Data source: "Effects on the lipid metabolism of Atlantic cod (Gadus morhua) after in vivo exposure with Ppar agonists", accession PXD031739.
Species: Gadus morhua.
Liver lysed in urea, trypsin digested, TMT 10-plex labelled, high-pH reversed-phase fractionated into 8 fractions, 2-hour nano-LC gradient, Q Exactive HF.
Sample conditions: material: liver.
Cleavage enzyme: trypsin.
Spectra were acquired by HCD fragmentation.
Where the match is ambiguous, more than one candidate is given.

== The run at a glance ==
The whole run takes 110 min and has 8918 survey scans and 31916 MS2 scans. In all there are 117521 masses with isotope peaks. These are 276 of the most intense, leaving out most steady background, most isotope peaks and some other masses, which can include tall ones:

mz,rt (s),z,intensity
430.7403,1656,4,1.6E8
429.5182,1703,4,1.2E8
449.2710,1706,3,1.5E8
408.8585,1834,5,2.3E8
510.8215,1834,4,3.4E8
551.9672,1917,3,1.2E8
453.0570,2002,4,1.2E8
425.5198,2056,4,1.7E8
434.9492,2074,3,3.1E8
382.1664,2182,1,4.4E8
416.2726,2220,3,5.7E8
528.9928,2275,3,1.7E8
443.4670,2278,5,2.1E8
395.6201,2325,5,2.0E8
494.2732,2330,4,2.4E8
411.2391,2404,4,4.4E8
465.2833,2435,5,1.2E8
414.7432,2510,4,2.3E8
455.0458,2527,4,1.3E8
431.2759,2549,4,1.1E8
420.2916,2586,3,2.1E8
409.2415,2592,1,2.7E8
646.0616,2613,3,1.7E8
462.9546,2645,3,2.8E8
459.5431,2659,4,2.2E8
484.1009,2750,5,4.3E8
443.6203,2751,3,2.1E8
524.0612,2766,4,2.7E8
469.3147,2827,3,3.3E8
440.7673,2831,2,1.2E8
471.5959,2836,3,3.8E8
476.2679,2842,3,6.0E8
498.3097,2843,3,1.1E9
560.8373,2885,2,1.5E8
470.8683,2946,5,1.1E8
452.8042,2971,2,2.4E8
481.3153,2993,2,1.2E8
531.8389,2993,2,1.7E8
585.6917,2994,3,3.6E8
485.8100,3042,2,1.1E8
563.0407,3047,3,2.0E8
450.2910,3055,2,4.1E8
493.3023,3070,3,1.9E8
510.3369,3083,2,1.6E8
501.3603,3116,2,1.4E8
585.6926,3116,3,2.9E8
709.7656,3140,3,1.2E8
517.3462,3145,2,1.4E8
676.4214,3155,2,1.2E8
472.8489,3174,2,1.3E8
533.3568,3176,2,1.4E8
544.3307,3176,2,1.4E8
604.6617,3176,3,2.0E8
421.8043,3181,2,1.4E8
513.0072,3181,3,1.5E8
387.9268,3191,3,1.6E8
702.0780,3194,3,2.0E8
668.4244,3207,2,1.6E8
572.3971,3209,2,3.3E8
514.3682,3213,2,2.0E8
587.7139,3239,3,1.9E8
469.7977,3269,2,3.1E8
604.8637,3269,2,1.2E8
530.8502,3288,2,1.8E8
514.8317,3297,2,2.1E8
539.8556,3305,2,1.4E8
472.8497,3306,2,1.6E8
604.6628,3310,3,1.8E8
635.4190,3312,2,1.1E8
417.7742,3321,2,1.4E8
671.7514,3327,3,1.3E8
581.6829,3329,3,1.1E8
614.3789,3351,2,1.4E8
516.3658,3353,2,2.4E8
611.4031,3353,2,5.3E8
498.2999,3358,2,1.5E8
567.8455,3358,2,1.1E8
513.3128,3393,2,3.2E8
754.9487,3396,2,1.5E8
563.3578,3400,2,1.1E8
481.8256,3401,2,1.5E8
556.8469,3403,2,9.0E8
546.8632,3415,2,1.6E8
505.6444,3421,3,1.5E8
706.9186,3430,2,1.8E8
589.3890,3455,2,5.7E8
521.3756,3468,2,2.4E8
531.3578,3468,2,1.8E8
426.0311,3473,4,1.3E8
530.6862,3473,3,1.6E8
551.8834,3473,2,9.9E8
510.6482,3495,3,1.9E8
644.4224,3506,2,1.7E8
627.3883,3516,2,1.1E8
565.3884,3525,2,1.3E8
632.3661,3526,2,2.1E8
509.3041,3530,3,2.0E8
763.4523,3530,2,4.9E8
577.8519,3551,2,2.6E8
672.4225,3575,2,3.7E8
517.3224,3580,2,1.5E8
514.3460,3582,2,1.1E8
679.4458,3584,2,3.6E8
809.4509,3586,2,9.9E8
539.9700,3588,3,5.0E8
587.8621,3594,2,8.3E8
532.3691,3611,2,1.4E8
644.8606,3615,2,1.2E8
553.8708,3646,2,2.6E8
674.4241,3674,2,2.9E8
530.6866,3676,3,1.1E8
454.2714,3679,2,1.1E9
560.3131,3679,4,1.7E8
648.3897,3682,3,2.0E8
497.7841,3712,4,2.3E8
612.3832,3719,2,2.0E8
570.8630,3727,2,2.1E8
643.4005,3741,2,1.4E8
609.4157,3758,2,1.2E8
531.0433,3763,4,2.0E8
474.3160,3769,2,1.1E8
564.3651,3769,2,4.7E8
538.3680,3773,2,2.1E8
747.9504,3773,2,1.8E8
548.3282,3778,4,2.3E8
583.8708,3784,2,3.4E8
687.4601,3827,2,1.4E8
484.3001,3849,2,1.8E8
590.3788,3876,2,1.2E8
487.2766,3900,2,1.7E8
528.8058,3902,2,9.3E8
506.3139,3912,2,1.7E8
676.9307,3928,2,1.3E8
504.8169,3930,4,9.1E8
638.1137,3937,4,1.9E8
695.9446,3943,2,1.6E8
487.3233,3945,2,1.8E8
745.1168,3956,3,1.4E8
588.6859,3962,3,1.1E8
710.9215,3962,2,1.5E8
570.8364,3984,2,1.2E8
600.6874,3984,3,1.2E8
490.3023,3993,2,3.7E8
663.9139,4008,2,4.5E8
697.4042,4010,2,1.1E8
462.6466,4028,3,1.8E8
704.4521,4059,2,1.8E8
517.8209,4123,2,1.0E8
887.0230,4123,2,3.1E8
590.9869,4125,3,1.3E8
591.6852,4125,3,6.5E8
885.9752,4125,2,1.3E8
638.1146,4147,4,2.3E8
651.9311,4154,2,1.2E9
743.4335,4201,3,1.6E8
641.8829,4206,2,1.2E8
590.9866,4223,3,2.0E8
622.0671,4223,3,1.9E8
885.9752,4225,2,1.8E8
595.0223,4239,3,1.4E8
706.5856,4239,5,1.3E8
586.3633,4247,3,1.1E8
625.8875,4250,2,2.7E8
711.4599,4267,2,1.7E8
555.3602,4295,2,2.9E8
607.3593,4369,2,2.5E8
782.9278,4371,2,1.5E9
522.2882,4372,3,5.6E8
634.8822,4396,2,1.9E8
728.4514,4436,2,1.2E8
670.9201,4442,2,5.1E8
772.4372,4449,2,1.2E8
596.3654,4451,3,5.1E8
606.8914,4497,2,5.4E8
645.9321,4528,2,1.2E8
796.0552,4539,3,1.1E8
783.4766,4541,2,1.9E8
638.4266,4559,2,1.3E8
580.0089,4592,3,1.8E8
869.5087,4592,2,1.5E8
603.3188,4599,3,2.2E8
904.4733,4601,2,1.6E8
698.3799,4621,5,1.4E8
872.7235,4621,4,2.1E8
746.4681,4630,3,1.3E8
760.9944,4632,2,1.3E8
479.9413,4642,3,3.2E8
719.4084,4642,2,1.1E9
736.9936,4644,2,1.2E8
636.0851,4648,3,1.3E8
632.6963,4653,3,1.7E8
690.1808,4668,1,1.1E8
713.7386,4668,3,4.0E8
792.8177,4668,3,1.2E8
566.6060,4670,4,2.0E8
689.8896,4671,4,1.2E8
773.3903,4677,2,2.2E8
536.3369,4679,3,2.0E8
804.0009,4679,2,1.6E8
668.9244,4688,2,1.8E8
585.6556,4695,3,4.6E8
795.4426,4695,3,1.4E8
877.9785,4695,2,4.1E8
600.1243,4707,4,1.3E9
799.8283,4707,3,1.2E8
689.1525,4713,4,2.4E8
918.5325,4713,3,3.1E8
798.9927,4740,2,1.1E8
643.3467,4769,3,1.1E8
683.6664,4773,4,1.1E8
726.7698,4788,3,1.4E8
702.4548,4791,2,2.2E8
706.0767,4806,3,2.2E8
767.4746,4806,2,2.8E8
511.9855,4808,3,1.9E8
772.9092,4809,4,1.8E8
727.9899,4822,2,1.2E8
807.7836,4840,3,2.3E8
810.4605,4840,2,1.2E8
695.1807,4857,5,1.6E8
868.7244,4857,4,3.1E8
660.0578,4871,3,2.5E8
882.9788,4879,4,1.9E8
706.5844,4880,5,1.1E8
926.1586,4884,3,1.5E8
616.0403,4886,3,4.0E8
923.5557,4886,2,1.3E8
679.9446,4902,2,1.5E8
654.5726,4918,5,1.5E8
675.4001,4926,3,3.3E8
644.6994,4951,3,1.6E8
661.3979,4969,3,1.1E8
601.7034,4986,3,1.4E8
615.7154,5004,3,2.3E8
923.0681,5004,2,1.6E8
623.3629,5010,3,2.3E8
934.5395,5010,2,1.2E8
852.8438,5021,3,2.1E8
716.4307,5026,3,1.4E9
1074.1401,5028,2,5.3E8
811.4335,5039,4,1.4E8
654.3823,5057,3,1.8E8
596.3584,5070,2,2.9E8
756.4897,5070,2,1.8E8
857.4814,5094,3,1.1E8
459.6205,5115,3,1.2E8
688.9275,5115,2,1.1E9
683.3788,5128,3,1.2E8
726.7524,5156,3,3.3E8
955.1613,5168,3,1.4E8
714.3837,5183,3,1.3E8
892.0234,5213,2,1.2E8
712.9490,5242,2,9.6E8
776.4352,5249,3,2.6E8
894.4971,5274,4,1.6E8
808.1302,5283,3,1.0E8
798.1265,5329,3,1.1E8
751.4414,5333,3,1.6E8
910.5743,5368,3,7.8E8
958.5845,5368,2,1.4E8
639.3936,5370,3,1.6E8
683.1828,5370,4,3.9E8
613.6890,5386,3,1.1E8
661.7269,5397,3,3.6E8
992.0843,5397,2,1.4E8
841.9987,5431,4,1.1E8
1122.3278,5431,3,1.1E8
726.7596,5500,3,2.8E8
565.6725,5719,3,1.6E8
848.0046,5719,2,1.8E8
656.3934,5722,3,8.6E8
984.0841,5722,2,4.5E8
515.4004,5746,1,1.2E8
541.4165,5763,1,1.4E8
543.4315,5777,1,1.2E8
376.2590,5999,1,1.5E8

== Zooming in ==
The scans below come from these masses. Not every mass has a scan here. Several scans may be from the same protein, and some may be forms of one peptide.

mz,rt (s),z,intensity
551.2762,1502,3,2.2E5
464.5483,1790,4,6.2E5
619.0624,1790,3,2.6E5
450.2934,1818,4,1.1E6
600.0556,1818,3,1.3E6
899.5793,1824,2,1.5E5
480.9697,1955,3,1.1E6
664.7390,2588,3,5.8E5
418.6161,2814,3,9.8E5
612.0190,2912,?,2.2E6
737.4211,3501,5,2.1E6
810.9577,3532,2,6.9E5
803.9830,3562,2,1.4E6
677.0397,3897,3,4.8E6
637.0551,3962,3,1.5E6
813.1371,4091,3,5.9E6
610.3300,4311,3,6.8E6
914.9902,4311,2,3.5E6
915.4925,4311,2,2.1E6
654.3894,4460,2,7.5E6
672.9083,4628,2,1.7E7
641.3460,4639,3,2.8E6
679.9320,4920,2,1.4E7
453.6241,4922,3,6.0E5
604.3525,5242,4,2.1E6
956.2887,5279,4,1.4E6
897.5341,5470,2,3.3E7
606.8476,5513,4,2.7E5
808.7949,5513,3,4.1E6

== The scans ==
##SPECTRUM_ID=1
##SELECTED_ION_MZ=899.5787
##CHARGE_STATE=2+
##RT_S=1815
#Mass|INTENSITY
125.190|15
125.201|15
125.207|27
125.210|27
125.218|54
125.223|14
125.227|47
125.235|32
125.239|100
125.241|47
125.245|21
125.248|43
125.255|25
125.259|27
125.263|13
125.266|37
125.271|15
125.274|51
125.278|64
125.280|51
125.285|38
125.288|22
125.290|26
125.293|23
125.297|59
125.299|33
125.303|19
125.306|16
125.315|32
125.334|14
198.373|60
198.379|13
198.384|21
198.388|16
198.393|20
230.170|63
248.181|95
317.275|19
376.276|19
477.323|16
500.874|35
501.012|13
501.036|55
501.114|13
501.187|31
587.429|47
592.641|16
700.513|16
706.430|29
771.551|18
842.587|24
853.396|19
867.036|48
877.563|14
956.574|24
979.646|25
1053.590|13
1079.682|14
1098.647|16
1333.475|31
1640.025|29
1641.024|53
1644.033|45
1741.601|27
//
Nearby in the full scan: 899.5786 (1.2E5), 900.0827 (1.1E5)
First choice: (tmt)-K(tmt)IAAHLTQTK(tmt) [good, 90%]
Source protein: Cellular retinoic acid-binding protein 1 (RBP2, A0A8C4ZH61)
Fragment assignments:
intact tag	230.170
b1	587.429
y4	706.430
b5	979.646
b4	842.587
y6	956.574
y1	376.276
b3	771.551
y8	1098.647
y2	477.323
b2	700.513

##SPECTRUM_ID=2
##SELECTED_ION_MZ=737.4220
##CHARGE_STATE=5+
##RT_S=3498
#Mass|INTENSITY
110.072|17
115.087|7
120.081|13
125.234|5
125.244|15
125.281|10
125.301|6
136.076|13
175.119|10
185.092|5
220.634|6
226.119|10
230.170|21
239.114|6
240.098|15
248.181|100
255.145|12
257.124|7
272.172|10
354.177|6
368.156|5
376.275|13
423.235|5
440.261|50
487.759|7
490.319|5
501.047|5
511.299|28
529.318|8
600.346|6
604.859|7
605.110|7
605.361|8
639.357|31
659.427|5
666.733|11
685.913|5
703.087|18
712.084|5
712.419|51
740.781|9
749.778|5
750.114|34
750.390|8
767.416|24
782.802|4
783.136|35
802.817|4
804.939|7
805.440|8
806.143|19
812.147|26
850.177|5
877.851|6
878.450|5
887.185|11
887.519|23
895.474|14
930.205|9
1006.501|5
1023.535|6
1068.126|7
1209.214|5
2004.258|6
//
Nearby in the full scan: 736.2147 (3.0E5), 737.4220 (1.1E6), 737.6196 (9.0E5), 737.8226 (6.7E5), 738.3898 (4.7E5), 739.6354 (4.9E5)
First choice: unassigned

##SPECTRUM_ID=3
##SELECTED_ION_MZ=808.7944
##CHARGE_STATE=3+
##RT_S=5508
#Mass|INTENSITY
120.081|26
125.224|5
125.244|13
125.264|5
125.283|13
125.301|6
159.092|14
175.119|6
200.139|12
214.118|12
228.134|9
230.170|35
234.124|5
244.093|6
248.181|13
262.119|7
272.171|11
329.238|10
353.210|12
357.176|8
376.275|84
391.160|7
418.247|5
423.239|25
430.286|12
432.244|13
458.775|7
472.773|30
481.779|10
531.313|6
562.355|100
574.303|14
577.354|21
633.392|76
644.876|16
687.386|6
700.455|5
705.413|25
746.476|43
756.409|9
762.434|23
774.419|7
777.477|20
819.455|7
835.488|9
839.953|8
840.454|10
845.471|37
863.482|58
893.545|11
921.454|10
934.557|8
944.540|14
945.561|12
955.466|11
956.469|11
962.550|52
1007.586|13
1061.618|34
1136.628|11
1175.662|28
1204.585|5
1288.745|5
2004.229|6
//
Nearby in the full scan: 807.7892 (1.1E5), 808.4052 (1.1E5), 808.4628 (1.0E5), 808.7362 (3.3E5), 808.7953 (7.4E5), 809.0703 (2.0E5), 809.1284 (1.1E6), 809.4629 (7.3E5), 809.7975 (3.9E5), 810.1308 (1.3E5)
First choice: (tmt)-VTFQGTVVNIENFLAWK(tmt) [firm, 99%]
Source protein: RWD domain-containing protein 1 (RWDD1, A0A8C5BVV4)
Fragment assignments:
y2	562.355
y1	376.275
y3	633.392
b6	863.482
b7	962.550
y4	746.476
b6-H2O	845.471
intact tag	230.170
b8	1061.618
b9	1175.662
imm. F	120.081
b4	705.413
b5	762.434
b3	577.354
imm. W	159.092
b7-H2O	944.540
y6	1007.586
internal NI-CO	200.139
internal VN	214.118
b2	430.286
y5	893.545
y7	1136.628
b1	329.238
internal NI	228.134
a6	835.488
internal NIE	357.176
a7	934.557
internal ENF	391.160
internal NF	262.119
internal EN	244.093
b10	1288.745
internal NF-CO	234.124

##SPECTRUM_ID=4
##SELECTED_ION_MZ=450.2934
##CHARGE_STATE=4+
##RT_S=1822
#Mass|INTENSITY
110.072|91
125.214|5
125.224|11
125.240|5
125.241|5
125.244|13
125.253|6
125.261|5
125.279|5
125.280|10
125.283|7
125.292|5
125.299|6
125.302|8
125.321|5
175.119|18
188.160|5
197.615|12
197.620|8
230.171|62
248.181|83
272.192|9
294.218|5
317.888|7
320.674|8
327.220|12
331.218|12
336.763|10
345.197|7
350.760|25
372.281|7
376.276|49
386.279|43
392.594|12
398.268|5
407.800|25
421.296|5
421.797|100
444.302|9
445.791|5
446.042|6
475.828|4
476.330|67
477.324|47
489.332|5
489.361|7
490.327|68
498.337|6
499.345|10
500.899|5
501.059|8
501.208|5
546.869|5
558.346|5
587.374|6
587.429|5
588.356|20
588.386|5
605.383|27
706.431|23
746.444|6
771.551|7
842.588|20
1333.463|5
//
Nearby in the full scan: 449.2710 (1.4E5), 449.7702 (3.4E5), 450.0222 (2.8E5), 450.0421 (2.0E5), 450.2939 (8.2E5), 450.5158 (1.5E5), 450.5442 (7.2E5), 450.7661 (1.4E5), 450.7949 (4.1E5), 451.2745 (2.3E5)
The same neutral mass as scan 1, at another charge and at about the same time. Shared peaks include scan 1's b1, b3, b4, y1, y2 and y4.
First choice: (tmt)-K(tmt)IAAHLTQTK(tmt) [firm, 99%]
Source protein: Cellular retinoic acid-binding protein 1 (RBP2, A0A8C4ZH61)
Fragment assignments:
b4 2+	421.797
imm. H	110.072
b5 2+	490.327
intact tag	230.171
y1	376.276
y2	477.324
b3 2+	386.279
y3	605.383
b2 2+	350.760
y4	706.431
b4	842.588
y3-NH3	588.356
b5 3+	327.220
b3	771.551
precursor-NH3 4+	446.042
y3-H2O	587.374
precursor-H2O 4+	445.791
b1 2+	294.218
b6 2+	546.869
b7-H2O 2+	588.386
b1	587.429

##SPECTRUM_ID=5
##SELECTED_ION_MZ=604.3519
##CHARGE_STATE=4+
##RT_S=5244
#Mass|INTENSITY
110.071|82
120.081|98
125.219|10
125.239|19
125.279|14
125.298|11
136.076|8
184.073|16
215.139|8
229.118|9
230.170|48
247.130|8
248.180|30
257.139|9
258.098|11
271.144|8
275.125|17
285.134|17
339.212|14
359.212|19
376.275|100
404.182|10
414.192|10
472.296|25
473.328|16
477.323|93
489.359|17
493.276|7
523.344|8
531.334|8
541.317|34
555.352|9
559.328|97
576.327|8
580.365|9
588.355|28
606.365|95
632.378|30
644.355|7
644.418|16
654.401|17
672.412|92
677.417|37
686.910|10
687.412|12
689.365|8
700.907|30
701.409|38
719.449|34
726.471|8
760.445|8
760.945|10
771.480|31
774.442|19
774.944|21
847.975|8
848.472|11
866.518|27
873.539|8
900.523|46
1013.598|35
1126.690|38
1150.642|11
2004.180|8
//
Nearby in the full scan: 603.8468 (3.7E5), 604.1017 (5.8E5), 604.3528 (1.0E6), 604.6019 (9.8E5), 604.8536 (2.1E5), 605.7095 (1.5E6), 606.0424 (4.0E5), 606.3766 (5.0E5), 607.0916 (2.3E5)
First choice: (tmt)-ELSLVELLHHFFIETK(tmt) selected as M+1 [firm, 99%]
Source protein: NACHT, LRR and PYD domains-containing protein 12-like (A0A8C5A0S9)
Fragment assignments:
y1	376.275
imm. F	120.081
b3	559.328
y3	606.365
y2	477.323
b4	672.412
imm. H	110.071
intact tag	230.170
b6	900.523
b10 2+ 13C	701.409
b8	1126.690
b7	1013.598
b3-H2O	541.317
y4	719.449
b5	771.480
b10 2+	700.907
b9 2+	632.378
y3-H2O	588.355
y5	866.518
b2	472.296
b11 2+ 13C	774.944
b1	359.212
b11 2+	774.442
b4-H2O	654.401
internal HH	275.125
internal HF	285.134
a4	644.418
y7	1150.642
b12 2+ 13C	848.472
internal HF-CO	257.139
internal VE	229.118
a3	531.334
b12 2+	847.975
internal HH-CO	247.130
y8 2+	644.355
internal ELLH	493.276

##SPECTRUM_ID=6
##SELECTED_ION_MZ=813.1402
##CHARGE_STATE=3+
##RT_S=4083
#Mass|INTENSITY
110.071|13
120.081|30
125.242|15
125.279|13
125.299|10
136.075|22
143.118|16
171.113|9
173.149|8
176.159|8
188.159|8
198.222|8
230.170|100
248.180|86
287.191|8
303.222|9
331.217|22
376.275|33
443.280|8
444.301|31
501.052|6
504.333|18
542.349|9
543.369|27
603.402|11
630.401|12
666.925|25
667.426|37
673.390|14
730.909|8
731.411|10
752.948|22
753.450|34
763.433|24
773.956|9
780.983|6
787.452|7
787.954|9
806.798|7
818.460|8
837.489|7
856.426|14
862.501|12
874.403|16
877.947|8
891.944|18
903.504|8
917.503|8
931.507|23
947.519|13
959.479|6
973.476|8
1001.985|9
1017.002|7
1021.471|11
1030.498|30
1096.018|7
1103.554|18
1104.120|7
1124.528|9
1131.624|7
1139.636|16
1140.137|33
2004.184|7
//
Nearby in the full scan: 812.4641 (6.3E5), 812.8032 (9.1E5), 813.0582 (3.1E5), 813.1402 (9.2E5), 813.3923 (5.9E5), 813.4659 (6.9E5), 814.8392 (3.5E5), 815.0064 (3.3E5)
First choice: (tmt)-TLVSWDGDK(tmt)LVC(cam)VQK(tmt) selected as M+2 [firm, 99%]
Source protein: Cellular retinoic acid-binding protein 1 (RBP2, A0A8C4ZH61)
Fragment assignments:
intact tag	230.170
y7 2+ 13C	667.426
y9 2+ 13C	753.450
y1	376.275
b2	444.301
b3	543.369
y7 2+	666.925
y4	763.433
b6	931.507
y9 2+	752.948
b1	331.217
b8	1103.554
y2	504.333
b4	630.401
y5	862.501
y3	603.402
b9 2+ 13C	731.411
b10 2+ 13C	787.954
a1	303.222
b9 2+	730.909
y11 2+	903.504
precursor-NH3 3+	806.798
b10 2+	787.452

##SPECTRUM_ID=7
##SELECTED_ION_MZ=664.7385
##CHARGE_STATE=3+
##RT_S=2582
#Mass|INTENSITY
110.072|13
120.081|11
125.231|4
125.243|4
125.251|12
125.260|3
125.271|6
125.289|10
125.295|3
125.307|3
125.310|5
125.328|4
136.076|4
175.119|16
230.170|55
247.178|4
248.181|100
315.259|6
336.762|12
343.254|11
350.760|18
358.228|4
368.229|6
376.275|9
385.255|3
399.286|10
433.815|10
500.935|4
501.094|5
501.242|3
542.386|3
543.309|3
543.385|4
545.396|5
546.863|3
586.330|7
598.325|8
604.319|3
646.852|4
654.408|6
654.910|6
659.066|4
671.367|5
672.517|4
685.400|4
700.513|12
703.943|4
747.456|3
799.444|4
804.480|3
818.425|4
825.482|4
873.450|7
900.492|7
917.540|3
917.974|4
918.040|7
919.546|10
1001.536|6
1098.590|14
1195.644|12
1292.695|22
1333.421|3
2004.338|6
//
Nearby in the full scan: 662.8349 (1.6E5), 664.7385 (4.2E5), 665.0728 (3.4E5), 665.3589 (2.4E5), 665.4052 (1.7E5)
First choice: (tmt)-LK(tmt)PPPTTNVSNPIR [firm, 99%]
Source protein: Ashwin (C2orf49, A0A8C4Z3A8)
Fragment assignments:
intact tag	230.170
y12	1292.695
b2 2+	350.760
y1	175.119
y10	1098.590
b2	700.513
y11	1195.644
b1	343.254
b3 2+	399.286
y11 2+	598.325
y5	586.330
y8	900.492
b8 2+ 13C	654.910
b8 2+	654.408
a1	315.259
y9	1001.536
y3-NH3	368.229
precursor-NH3 3+	659.066
y7	799.444
b9 2+	703.943
y12 2+	646.852
y6	685.400
a2	672.517
y13 2+	825.482
b10 2+	747.456
y3	385.255
b11 2+	804.480
b6 2+	546.863

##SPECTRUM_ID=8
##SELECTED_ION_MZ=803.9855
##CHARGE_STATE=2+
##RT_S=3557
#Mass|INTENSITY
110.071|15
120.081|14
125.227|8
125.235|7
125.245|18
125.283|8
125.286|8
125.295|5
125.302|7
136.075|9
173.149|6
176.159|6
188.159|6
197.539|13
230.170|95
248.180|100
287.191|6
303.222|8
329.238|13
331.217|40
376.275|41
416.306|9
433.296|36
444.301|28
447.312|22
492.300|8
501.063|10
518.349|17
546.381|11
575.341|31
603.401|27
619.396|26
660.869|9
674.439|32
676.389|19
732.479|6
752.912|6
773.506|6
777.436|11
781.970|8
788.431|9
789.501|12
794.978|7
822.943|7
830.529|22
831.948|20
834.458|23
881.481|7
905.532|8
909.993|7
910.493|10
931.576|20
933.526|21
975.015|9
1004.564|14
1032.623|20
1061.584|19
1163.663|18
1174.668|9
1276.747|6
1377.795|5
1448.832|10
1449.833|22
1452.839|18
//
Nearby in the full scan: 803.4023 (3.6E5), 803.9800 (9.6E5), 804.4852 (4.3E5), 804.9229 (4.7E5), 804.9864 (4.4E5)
First choice: (tmt)-TIMTTGVAGIGK(tmt) [tentative, 50%] or (tmt)-TLMTTGVAGIGK(tmt) [tentative, 50%]
Source protein: NACHT, LRR and PYD domains-containing protein 12-like (A0A8C5A0S9)
Fragment assignments for the leading candidate:
intact tag	230.170
y1	376.275
b1	331.217
y2	433.296
y5	674.439
b3	575.341
b2	444.301
y4	603.401
b6	834.458
y7	830.529
b7	933.526
y9	1032.623
y8	931.576
b4	676.389
b9	1061.584
y10	1163.663
b8	1004.564
y3	546.381
b5	777.436
a2	416.306
b10	1174.668
a1	303.222
a7	905.532
precursor-H2O 2+	794.978
y6	773.506
y11	1276.747

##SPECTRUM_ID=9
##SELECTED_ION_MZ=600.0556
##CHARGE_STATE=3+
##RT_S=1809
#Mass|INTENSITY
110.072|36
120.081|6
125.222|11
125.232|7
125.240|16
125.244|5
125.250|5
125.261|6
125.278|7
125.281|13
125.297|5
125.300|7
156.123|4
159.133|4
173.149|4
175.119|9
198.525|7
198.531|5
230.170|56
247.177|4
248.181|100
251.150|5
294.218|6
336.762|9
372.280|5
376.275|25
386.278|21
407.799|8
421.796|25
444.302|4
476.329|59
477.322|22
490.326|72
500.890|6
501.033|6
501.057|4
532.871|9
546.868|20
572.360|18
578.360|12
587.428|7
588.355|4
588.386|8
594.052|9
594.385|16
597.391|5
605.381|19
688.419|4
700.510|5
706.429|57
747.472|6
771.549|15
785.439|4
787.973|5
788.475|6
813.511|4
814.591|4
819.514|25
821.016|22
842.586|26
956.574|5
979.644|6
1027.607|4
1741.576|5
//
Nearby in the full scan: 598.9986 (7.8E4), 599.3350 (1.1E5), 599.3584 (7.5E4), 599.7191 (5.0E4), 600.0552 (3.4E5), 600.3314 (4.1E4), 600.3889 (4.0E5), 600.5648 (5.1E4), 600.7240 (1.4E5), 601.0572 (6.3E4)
The same neutral mass as scan 4, in a different charge state and at about the same time. The peaks in common include scan 4's b4, b4 2+, b5 2+, b6 2+, y1, y2, y3 and y4.
First choice: (tmt)-K(tmt)IAAHLTQTK(tmt) [firm, 99%]
Source protein: Cellular retinoic acid-binding protein 1 (RBP2, A0A8C4ZH61)
Fragment assignments:
b5 2+	490.326
y4	706.429
intact tag	230.170
imm. H	110.072
b4	842.586
b4 2+	421.796
y1	376.275
y5	819.514
y2	477.322
b3 2+	386.278
b6 2+	546.868
y3	605.381
precursor-NH3 3+	594.385
b3	771.549
precursor-H2O 3+	594.052
b7-H2O 2+	588.386
b1	587.428
b5	979.644
b1 2+	294.218
internal HL	251.150
b2	700.510
y6	956.574
b7 2+	597.391
y4-H2O	688.419
y3-NH3	588.355
a4	814.591
y7	1027.607

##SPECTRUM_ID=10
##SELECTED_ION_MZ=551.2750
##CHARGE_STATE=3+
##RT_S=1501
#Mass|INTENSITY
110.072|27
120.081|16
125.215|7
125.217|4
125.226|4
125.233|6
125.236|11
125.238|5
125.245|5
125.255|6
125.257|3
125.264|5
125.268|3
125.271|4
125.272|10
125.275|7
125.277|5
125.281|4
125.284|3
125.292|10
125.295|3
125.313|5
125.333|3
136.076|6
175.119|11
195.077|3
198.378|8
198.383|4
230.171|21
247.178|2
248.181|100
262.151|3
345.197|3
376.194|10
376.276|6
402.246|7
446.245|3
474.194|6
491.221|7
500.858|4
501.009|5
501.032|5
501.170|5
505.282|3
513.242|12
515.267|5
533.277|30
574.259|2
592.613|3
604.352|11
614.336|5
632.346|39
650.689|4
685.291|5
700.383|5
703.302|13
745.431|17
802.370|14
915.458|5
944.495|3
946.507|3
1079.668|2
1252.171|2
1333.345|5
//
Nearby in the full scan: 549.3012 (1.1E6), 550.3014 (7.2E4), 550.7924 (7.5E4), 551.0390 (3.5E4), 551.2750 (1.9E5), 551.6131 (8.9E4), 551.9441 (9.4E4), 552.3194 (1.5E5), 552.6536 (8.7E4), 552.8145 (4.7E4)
First choice: unidentified

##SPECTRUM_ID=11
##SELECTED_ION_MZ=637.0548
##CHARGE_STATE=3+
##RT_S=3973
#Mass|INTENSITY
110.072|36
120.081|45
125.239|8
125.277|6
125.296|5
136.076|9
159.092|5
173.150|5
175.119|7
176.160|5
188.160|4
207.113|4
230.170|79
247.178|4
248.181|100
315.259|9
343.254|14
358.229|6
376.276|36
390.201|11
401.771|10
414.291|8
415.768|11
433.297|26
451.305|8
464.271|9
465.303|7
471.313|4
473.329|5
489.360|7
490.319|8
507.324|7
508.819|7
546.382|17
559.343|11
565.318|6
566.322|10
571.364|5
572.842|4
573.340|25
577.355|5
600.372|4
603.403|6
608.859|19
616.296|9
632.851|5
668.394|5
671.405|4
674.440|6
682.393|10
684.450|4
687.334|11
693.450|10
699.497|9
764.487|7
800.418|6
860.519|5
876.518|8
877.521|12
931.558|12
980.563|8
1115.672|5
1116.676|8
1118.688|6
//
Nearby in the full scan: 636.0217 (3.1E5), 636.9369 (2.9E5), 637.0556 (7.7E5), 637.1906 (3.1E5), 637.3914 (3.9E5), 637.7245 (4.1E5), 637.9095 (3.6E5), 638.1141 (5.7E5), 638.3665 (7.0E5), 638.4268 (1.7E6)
First choice: (tmt)-K(tmt)GWVSEAFLGK(tmt) [firm, 99%]
Source protein: NACHT, LRR and PYD domains-containing protein 12-like (A0A8C5A0S9)
Fragment assignments:
intact tag	230.170
imm. F	120.081
y1	376.276
y2	433.297
b6 2+	573.340
b7 2+	608.859
y3	546.382
b3 2+	415.768
y4	693.450
b8 2+	682.393
y7	980.563
y5	764.487
b5 2+	508.819
b4 2+	465.303
imm. W	159.092

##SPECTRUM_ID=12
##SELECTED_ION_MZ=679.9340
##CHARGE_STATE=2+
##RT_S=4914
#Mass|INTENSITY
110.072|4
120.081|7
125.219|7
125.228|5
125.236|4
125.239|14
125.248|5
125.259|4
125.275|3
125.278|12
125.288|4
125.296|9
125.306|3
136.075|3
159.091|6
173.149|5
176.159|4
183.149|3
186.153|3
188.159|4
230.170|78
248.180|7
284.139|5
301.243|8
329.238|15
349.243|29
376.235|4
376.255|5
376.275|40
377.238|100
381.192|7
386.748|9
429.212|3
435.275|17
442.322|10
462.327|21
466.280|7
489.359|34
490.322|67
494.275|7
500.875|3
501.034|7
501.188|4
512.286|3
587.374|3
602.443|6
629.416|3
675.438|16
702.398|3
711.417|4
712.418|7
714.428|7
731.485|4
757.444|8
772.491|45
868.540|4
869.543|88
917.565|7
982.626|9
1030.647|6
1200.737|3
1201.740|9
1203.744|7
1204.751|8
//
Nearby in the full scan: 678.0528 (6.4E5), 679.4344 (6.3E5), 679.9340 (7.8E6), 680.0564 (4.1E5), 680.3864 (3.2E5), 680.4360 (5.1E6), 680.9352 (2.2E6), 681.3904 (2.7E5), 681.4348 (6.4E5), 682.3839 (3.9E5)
First choice: (tmt)-FLPPWLK(tmt) [firm, 99%]
Source protein: Erythrocyte membrane protein band 4.1 like 2 (EPB41L2, A0A8C5FKD1)
Fragment assignments:
b1	377.238
y5	869.543
intact tag	230.170
b2	490.322
y4	772.491
y1	376.275
y2	489.359
a1	349.243
a2	462.327
y5 2+	435.275
y3	675.438
y6	982.626
y4 2+	386.748
internal LPPW	494.275
imm. F	120.081
internal PPW	381.192
imm. W	159.091
internal PW	284.139
b3	587.374
Further peaks fit a co-eluting peptide: (tmt)-VIWELIK(tmt)/2 at m/z 679.94, with b2 442.322, y3 602.443, y4 731.485, b4 757.444, y5 917.565, y6 1030.647

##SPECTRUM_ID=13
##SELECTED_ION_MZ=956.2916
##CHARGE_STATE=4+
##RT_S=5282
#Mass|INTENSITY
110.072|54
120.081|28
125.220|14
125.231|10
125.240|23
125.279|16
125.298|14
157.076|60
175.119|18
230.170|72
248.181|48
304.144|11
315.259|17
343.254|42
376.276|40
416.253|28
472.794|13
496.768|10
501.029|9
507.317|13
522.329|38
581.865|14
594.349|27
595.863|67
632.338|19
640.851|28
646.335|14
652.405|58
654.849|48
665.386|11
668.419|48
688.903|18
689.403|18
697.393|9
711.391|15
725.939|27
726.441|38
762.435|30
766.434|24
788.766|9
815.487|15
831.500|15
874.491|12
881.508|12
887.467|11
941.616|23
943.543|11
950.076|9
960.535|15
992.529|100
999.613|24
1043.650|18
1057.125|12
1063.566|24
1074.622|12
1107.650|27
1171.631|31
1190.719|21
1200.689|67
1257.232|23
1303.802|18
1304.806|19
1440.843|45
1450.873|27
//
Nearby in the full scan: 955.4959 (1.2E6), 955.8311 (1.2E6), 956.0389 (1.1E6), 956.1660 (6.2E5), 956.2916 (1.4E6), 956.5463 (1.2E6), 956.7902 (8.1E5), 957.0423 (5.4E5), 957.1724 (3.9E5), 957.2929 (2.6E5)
First choice: (tmt)-LPLDFQNNHIWTDVTK(tmt)PTSVDVLLTNLIR selected as M+1 [firm, 99%]
Source protein: NACHT, LRR and PYD domains-containing protein 12-like (A0A8C5A0S9)
Fragment assignments:
intact tag	230.170
y19 2+	1200.689
imm. H	110.072
b9 2+	654.849
b4	668.419
y13	1440.843
b1	343.254
b8	1171.631
imm. F	120.081
y18 2+	1107.650
y16 2+	999.613
y8	941.616
y20 2+	1257.232
y1	175.119
a1	315.259
b10 2+	711.391
b5	815.487
b9-NH3 2+	646.335
y17 2+	1057.125
b6	943.543
y15 2+	950.076

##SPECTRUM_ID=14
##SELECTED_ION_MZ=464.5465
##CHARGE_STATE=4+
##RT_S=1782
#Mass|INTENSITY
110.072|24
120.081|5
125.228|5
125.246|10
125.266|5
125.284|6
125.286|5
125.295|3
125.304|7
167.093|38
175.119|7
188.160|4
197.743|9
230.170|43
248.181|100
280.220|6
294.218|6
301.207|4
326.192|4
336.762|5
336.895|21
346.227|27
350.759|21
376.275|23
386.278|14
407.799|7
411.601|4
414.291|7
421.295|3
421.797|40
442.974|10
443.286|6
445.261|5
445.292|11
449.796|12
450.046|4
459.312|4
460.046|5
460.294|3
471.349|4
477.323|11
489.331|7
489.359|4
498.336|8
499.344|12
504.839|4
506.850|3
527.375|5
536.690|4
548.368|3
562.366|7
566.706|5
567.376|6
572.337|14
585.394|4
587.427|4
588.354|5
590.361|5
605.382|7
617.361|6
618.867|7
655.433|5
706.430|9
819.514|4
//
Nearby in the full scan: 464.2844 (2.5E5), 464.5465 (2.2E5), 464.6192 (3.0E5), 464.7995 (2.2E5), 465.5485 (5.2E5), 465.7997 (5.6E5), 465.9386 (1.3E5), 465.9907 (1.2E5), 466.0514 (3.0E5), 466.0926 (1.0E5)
Against scan 9, this peptide measures about 57.01 Da heavier. Recurring here: that scan's b1 2+, b3 2+, b4 2+, y1, y2, y3, y4 and y5.
First choice: (tmt)-K(tmt)IAAH(cam)LTQTK(tmt) [good, 90%]
Source protein: Cellular retinoic acid-binding protein 1 (RBP2, A0A8C4ZH61)
Fragment assignments:
intact tag	230.170
b4 2+	421.797
b5 3+	346.227
imm. H	110.072
y1	376.275
b2 2+	350.759
b3 2+	386.278
y2	477.323
y4	706.430
y3	605.382
b1 2+	294.218
y3-NH3	588.354
precursor-H2O 4+	460.046
y5	819.514
y2-H2O	459.312
b1	587.427
b8 3+	460.294

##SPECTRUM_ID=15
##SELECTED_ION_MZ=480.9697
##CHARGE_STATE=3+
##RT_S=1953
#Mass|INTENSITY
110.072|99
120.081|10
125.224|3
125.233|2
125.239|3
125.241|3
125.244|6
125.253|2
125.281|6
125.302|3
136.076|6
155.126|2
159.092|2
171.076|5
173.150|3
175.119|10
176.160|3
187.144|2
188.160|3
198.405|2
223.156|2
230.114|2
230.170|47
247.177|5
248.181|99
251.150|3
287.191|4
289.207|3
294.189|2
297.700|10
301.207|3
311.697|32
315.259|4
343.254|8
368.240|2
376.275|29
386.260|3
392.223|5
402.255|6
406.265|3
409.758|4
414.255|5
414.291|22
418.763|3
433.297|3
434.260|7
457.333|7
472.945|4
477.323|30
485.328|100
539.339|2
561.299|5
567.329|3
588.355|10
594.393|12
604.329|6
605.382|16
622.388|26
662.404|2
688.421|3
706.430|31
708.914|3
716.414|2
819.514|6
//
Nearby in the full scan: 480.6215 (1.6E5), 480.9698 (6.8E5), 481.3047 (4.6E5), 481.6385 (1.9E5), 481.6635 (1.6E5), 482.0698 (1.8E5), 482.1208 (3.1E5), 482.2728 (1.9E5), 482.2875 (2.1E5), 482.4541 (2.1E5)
Compared with scan 1, the neutral mass is about 357.26 Da lighter. Shared peaks include scan 1's y1, y2 and y4. Moved by the same mass: that scan's b2 to 343.254 (b1 here), b3 to 414.291 (b2 here), b4 to 485.328 (b3 here), b5 to 622.388 (b4 here).
First choice: (tmt)-IAAHLTQTK(tmt) [firm, 99%]
Source protein: Cellular retinoic acid-binding protein 1 (RBP2, A0A8C4ZH61)
Fragment assignments:
b3	485.328
imm. H	110.072
intact tag	230.170
b4 2+	311.697
y4	706.430
y2	477.323
y1	376.275
b4	622.388
b2	414.291
y3	605.382
a4	594.393
y3-NH3	588.355
b1	343.254
a3	457.333
y5	819.514
b6-H2O 2+	409.758
a1	315.259
y4-H2O	688.421
internal HL	251.150
b6 2+	418.763
b5 2+	368.240
y3-H2O 2+	294.189
internal HL-CO	223.156
internal TQ	230.114

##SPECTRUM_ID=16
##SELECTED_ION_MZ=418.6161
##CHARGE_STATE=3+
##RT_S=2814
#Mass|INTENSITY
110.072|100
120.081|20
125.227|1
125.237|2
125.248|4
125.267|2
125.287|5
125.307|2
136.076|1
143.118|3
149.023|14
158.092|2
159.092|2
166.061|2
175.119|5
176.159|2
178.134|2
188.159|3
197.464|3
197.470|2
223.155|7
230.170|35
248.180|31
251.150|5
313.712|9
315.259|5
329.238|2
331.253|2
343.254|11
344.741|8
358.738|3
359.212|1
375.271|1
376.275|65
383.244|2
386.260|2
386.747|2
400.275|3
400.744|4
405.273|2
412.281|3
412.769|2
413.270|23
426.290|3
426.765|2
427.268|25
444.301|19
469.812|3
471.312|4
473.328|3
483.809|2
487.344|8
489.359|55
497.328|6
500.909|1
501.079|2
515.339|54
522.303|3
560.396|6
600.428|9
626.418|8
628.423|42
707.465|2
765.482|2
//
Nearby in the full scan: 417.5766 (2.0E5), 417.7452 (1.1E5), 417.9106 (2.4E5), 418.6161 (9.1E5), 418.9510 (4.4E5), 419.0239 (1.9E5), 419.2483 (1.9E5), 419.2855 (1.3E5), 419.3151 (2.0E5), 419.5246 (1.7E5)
First choice: (tmt)-TIIAHIK(tmt) [speculative, 30%] or none of these [fair, 70%]
Source protein: a variant or close relative of NACHT, LRR and PYD domains-containing protein 12-like (A0A8C5A0S9), if the peptide is right
Fragment assignments:
imm. H	110.072
y1	376.275
y2	489.359
b4	628.423
intact tag	230.170
b2	444.301
a4	600.428
y3 2+	313.712
y3	626.418
internal HI-CO	223.155
internal HI	251.150
b2-H2O	426.290
b5 2+	383.244
b5	765.482

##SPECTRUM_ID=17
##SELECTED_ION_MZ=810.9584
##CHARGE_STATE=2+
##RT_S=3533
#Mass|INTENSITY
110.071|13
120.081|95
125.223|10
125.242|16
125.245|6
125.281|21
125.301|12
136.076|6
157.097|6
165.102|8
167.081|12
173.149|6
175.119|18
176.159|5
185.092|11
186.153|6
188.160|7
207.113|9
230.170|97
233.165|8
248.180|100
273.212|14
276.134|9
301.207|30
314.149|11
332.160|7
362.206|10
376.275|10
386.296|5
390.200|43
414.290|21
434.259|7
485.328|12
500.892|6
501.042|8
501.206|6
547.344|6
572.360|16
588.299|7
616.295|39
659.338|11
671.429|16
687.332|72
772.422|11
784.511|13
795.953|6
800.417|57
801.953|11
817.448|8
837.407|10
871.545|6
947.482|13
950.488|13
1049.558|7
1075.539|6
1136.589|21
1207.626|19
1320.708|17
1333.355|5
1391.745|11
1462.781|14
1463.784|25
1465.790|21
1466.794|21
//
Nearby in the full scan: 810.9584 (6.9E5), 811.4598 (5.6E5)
First choice: (tmt)-ALASVLSSNSSSLR [fair, 70%] or (tmt)-ALASVISSNSSSLR [speculative, 30%]
Source protein: NACHT, LRR and PYD domains-containing protein 12-like (A0A8C5A0S9)
Fragment assignments for the leading candidate:
intact tag	230.170
b1	301.207
y11	1136.589
b2	414.290
y12	1207.626
y1	175.119
y13	1320.708
b5	671.429
b4	572.360
a1	273.212
b6	784.511
y9	950.488
b3	485.328
precursor-H2O 2+	801.953
y8	837.407
y10	1049.558
b7	871.545
a2	386.296

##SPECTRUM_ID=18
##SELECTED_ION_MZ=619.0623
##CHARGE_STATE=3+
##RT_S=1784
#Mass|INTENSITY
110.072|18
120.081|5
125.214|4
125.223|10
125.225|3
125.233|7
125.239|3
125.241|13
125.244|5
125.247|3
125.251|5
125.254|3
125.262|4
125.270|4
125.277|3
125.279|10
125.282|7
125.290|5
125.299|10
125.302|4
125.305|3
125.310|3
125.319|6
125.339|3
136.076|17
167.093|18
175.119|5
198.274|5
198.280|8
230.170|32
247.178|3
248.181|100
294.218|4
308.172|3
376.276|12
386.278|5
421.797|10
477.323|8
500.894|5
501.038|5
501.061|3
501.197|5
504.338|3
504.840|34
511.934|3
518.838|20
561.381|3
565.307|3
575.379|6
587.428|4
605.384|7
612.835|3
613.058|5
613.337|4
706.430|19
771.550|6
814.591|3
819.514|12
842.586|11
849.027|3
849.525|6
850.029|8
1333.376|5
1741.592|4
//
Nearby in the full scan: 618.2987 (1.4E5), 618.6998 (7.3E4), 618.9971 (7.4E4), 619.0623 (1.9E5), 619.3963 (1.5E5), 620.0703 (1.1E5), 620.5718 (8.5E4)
Same neutral mass as scan 14, in a different charge state and at about the same time. The peaks in common include that scan's b1 2+, b3 2+, b4 2+, y1, y2, y3, y4 and y5.
First choice: (tmt)-K(tmt)IAAH(cam)LTQTK(tmt) [good, 90%]
Source protein: Cellular retinoic acid-binding protein 1 (RBP2, A0A8C4ZH61)
Fragment assignments:
intact tag	230.170
b5 2+	518.838
y4	706.430
imm. H	110.072
y5	819.514
y1	376.276
b4	842.586
b4 2+	421.797
y2	477.323
y3	605.384
b3	771.550
b6 2+	575.379
b3 2+	386.278
precursor-H2O 3+	613.058
b1 2+	294.218
b1	587.428
a4	814.591

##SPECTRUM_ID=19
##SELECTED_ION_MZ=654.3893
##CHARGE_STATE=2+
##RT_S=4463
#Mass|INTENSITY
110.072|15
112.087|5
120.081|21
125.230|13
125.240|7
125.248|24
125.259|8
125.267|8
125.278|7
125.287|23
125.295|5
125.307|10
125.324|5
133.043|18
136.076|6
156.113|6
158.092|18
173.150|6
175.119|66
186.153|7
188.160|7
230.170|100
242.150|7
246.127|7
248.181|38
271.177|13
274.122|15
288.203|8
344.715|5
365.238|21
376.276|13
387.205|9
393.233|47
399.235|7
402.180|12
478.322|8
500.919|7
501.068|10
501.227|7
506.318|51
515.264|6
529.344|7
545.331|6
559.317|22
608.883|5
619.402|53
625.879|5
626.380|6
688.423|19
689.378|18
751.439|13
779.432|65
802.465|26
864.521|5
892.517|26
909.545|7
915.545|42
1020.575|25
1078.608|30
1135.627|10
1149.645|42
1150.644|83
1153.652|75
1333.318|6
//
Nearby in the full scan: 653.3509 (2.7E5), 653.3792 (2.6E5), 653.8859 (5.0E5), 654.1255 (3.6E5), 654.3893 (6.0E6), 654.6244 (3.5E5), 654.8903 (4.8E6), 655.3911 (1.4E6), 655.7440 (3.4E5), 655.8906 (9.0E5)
First choice: (tmt)-YLLC(cam)LQLR [firm, 99%]
Source protein: Erythrocyte membrane protein band 4.1 like 2 (EPB41L2, A0A8C5FKD1)
Fragment assignments:
intact tag	230.170
y1	175.119
b4	779.432
b3	619.402
b2	506.318
b1	393.233
y7	915.545
b5	892.517
y6	802.465
b6	1020.575
a1	365.238
imm. C(cam)	133.043
y5	689.378
y1-NH3	158.092
a4	751.439
y2-NH3	271.177
internal C(cam)LQ	402.180
internal LLC(cam)	387.205
a2	478.322
y2	288.203
y4	529.344
y3-NH3	399.235
imm. Y	136.076
internal LC(cam)LQ	515.264
imm. R-NH3	112.087
a5	864.521

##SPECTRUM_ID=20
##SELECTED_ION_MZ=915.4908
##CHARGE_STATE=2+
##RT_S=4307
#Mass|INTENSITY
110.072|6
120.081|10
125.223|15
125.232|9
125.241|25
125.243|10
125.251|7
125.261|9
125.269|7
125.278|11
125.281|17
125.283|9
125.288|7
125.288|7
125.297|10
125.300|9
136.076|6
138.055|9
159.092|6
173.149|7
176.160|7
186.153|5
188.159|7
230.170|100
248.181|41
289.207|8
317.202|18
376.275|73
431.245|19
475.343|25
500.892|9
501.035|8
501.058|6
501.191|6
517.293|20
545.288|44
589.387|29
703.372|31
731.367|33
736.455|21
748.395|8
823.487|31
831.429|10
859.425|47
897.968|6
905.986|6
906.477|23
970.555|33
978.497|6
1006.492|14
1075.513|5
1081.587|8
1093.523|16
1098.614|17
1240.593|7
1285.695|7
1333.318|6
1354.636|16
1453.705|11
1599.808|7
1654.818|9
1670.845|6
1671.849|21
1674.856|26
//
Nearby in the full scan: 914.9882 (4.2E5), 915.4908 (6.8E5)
First choice: (tmt)-SNNWQFSFNVK(tmt) selected as M+1 [firm, 99%]
Source protein: Erythrocyte membrane protein band 4.1 like 2 (EPB41L2, A0A8C5FKD1)
Fragment assignments:
intact tag	230.170
y1	376.275
b5	859.425
b3	545.288
y6	970.555
b4	731.367
a4	703.372
y5	823.487
y3	589.387
y2	475.343
precursor-NH3 2+	906.477
y4	736.455
a3	517.293
b2	431.245
b1	317.202
y7	1098.614
b9	1354.636
b7	1093.523
b6	1006.492
b10	1453.705
a5	831.429
imm. F	120.081
a1	289.207
y7-NH3	1081.587
b8	1240.593
a6	978.497
precursor-H2O 2+	905.986
imm. W	159.092
b7-H2O	1075.513

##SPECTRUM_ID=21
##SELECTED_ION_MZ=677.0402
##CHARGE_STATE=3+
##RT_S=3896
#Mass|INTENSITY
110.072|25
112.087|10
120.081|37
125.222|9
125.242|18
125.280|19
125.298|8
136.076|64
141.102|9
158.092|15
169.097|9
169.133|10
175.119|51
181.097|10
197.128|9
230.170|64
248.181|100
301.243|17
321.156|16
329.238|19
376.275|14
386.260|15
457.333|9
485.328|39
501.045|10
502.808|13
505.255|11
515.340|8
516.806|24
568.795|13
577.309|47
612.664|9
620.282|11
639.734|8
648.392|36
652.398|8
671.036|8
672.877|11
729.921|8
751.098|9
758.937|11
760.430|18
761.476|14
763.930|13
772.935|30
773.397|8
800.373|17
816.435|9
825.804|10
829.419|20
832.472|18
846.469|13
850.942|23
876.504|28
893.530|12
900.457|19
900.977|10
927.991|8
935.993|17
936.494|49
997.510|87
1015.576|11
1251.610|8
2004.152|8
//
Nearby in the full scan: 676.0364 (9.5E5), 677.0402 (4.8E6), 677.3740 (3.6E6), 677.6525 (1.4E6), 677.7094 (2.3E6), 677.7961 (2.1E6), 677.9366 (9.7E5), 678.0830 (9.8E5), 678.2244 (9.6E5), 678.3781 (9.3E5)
First choice: (tmt)-VGVYLDRPAGSLSFYR [firm, 99%]
Source protein: a variant or close relative of NACHT, LRR and PYD domains-containing protein 12-like (A0A8C5A0S9)
Fragment assignments:
y9	997.510
intact tag	230.170
imm. Y	136.076
y1	175.119
y10 2+	577.309
b3	485.328
imm. F	120.081
b4	648.392
b13 2+	772.935
b6	876.504
b7 2+	516.806
y15 2+	850.942
y7	829.419
y8	900.457
b1	329.238
a1	301.243
y2-NH3	321.156
y1-NH3	158.092
b2	386.260
b5	761.476
b14 2+	846.469
b13-H2O 2+	763.930
y10-NH3 2+	568.795
b11 2+	672.877
b7-NH3	1015.576
imm. R-NH3	112.087
internal PA-CO	141.102
internal PA	169.097
a3	457.333
y11-NH3	1251.610
precursor-H2O 3+	671.036

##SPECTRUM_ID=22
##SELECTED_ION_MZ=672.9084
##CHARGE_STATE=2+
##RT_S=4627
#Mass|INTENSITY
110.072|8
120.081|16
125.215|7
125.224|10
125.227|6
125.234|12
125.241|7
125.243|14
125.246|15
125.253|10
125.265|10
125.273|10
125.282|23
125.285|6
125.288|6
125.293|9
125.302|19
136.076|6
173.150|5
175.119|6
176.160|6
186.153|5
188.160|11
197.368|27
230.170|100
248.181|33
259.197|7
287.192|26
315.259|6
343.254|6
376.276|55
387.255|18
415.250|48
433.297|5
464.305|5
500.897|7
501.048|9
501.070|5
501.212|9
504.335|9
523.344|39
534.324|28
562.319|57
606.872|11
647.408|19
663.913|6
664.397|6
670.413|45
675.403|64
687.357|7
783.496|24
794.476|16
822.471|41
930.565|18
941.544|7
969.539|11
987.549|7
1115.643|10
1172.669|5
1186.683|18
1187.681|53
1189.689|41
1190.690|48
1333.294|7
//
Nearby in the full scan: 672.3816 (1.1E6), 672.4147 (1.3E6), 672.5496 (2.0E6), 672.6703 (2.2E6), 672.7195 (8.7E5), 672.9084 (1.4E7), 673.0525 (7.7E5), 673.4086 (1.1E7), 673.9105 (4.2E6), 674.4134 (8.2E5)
First choice: (tmt)-GQFLFFK(tmt) [firm, 99%]
Source protein: Erythrocyte membrane protein band 4.1 like 2 (EPB41L2, A0A8C5FKD1)
Fragment assignments:
intact tag	230.170
b4	675.403
b3	562.319
y1	376.276
b2	415.250
y3	670.413
b5	822.471
y2	523.344
a3	534.324
b1	287.192
y4	783.496
a4	647.408
a2	387.255
y5	930.565
a5	794.476
imm. F	120.081
b6	969.539
a6	941.544
a1	259.197
precursor-NH3 2+	664.397

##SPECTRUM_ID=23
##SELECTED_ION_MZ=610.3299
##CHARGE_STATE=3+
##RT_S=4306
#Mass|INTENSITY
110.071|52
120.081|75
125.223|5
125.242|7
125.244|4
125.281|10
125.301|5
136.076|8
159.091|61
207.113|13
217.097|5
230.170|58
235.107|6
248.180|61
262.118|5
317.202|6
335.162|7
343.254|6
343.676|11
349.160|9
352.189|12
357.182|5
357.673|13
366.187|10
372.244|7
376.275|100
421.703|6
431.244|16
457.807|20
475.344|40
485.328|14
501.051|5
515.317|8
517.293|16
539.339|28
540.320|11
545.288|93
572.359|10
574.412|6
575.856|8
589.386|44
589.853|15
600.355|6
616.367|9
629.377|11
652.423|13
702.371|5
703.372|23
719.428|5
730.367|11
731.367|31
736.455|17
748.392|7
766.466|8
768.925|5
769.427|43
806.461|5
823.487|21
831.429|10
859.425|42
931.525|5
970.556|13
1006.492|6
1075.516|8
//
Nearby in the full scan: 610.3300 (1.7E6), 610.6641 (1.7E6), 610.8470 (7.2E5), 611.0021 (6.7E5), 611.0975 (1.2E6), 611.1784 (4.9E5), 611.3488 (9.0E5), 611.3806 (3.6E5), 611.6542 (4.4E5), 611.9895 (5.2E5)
First choice: (tmt)-SNNWQFSFNVK(tmt) [firm, 99%]
Source protein: Erythrocyte membrane protein band 4.1 like 2 (EPB41L2, A0A8C5FKD1)
Fragment assignments:
y1	376.275
b3	545.288
imm. F	120.081
imm. W	159.091
intact tag	230.170
y3	589.386
b5	859.425
y2	475.344
b4	731.367
a4	703.372
y5	823.487
y4	736.455
a3	517.293
b2	431.244
internal FS-CO	207.113
y6	970.556
y3-NH3	572.359
a5	831.429
b7-H2O	1075.516
b1	317.202
internal FS	235.107
b6	1006.492
y5-NH3	806.461
internal FS-H2O	217.097
y4-NH3	719.428
internal FN	262.118

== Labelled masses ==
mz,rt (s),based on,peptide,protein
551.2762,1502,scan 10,unlabelled,-
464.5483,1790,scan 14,(tmt)-K(tmt)IAAH(cam)LTQTK(tmt),RBP2
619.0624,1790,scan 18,(tmt)-K(tmt)IAAH(cam)LTQTK(tmt),RBP2
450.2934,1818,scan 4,(tmt)-K(tmt)IAAHLTQTK(tmt),RBP2
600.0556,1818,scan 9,(tmt)-K(tmt)IAAHLTQTK(tmt),RBP2
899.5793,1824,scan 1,(tmt)-K(tmt)IAAHLTQTK(tmt),RBP2
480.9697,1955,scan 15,(tmt)-IAAHLTQTK(tmt),RBP2
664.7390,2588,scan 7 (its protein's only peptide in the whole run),(tmt)-LK(tmt)PPPTTNVSNPIR,C2orf49 (rests on one peptide)
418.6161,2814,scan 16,(tmt)-TIIAHIK(tmt) (only a guess),"a variant or close relative of NACHT, LRR and PYD domains-containing protein 12-like (A0A8C5A0S9), if the peptide is right"
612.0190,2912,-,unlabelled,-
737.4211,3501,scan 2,unlabelled,-
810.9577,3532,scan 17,(tmt)-ALASVLSSNSSSLR (I or L uncertain),"NACHT, LRR and PYD domains-containing protein 12-like (A0A8C5A0S9)"
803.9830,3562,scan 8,(tmt)-TIMTTGVAGIGK(tmt) (I or L uncertain),"NACHT, LRR and PYD domains-containing protein 12-like (A0A8C5A0S9)"
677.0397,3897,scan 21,(tmt)-VGVYLDRPAGSLSFYR,"a variant or close relative of NACHT, LRR and PYD domains-containing protein 12-like (A0A8C5A0S9)"
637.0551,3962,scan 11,(tmt)-K(tmt)GWVSEAFLGK(tmt),"NACHT, LRR and PYD domains-containing protein 12-like (A0A8C5A0S9)"
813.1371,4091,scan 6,(tmt)-TLVSWDGDK(tmt)LVC(cam)VQK(tmt) selected as M+2,RBP2
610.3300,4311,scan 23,(tmt)-SNNWQFSFNVK(tmt),EPB41L2
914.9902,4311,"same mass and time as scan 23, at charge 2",(tmt)-SNNWQFSFNVK(tmt),EPB41L2
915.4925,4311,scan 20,(tmt)-SNNWQFSFNVK(tmt) selected as M+1,EPB41L2
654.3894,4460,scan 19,(tmt)-YLLC(cam)LQLR,EPB41L2
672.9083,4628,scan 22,(tmt)-GQFLFFK(tmt),EPB41L2
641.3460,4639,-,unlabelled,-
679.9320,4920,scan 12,(tmt)-FLPPWLK(tmt),EPB41L2
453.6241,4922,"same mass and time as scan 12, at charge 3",(tmt)-FLPPWLK(tmt),EPB41L2
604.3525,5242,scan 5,(tmt)-ELSLVELLHHFFIETK(tmt) selected as M+1,"NACHT, LRR and PYD domains-containing protein 12-like (A0A8C5A0S9)"
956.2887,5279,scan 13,(tmt)-LPLDFQNNHIWTDVTK(tmt)PTSVDVLLTNLIR selected as M+1,"NACHT, LRR and PYD domains-containing protein 12-like (A0A8C5A0S9)"
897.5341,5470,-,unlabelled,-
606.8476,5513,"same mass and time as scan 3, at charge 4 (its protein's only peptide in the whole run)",(tmt)-VTFQGTVVNIENFLAWK(tmt),RWDD1 (rests on one peptide)
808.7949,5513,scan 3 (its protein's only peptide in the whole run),(tmt)-VTFQGTVVNIENFLAWK(tmt),RWDD1 (rests on one peptide)

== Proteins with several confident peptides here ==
- Scans 1, 4, 6, 9, 14, 15 and 18: 3 peptides of Cellular retinoic acid-binding protein 1 (RBP2, A0A8C4ZH61). These scans cover residues 32-41 and 85-99 of its 137 residues.
- Scans 5, 8, 11, 13, 17 and 21: 6 peptides of NACHT, LRR and PYD domains-containing protein 12-like (A0A8C5A0S9) or of its close relatives. Scan 16 may belong here too.
- Scans 12, 19, 20, 22 and 23: 4 peptides of Erythrocyte membrane protein band 4.1 like 2 (EPB41L2, A0A8C5FKD1). These scans cover residues 71-77, 248-254, 293-303 and 319-326 of its 1039 residues.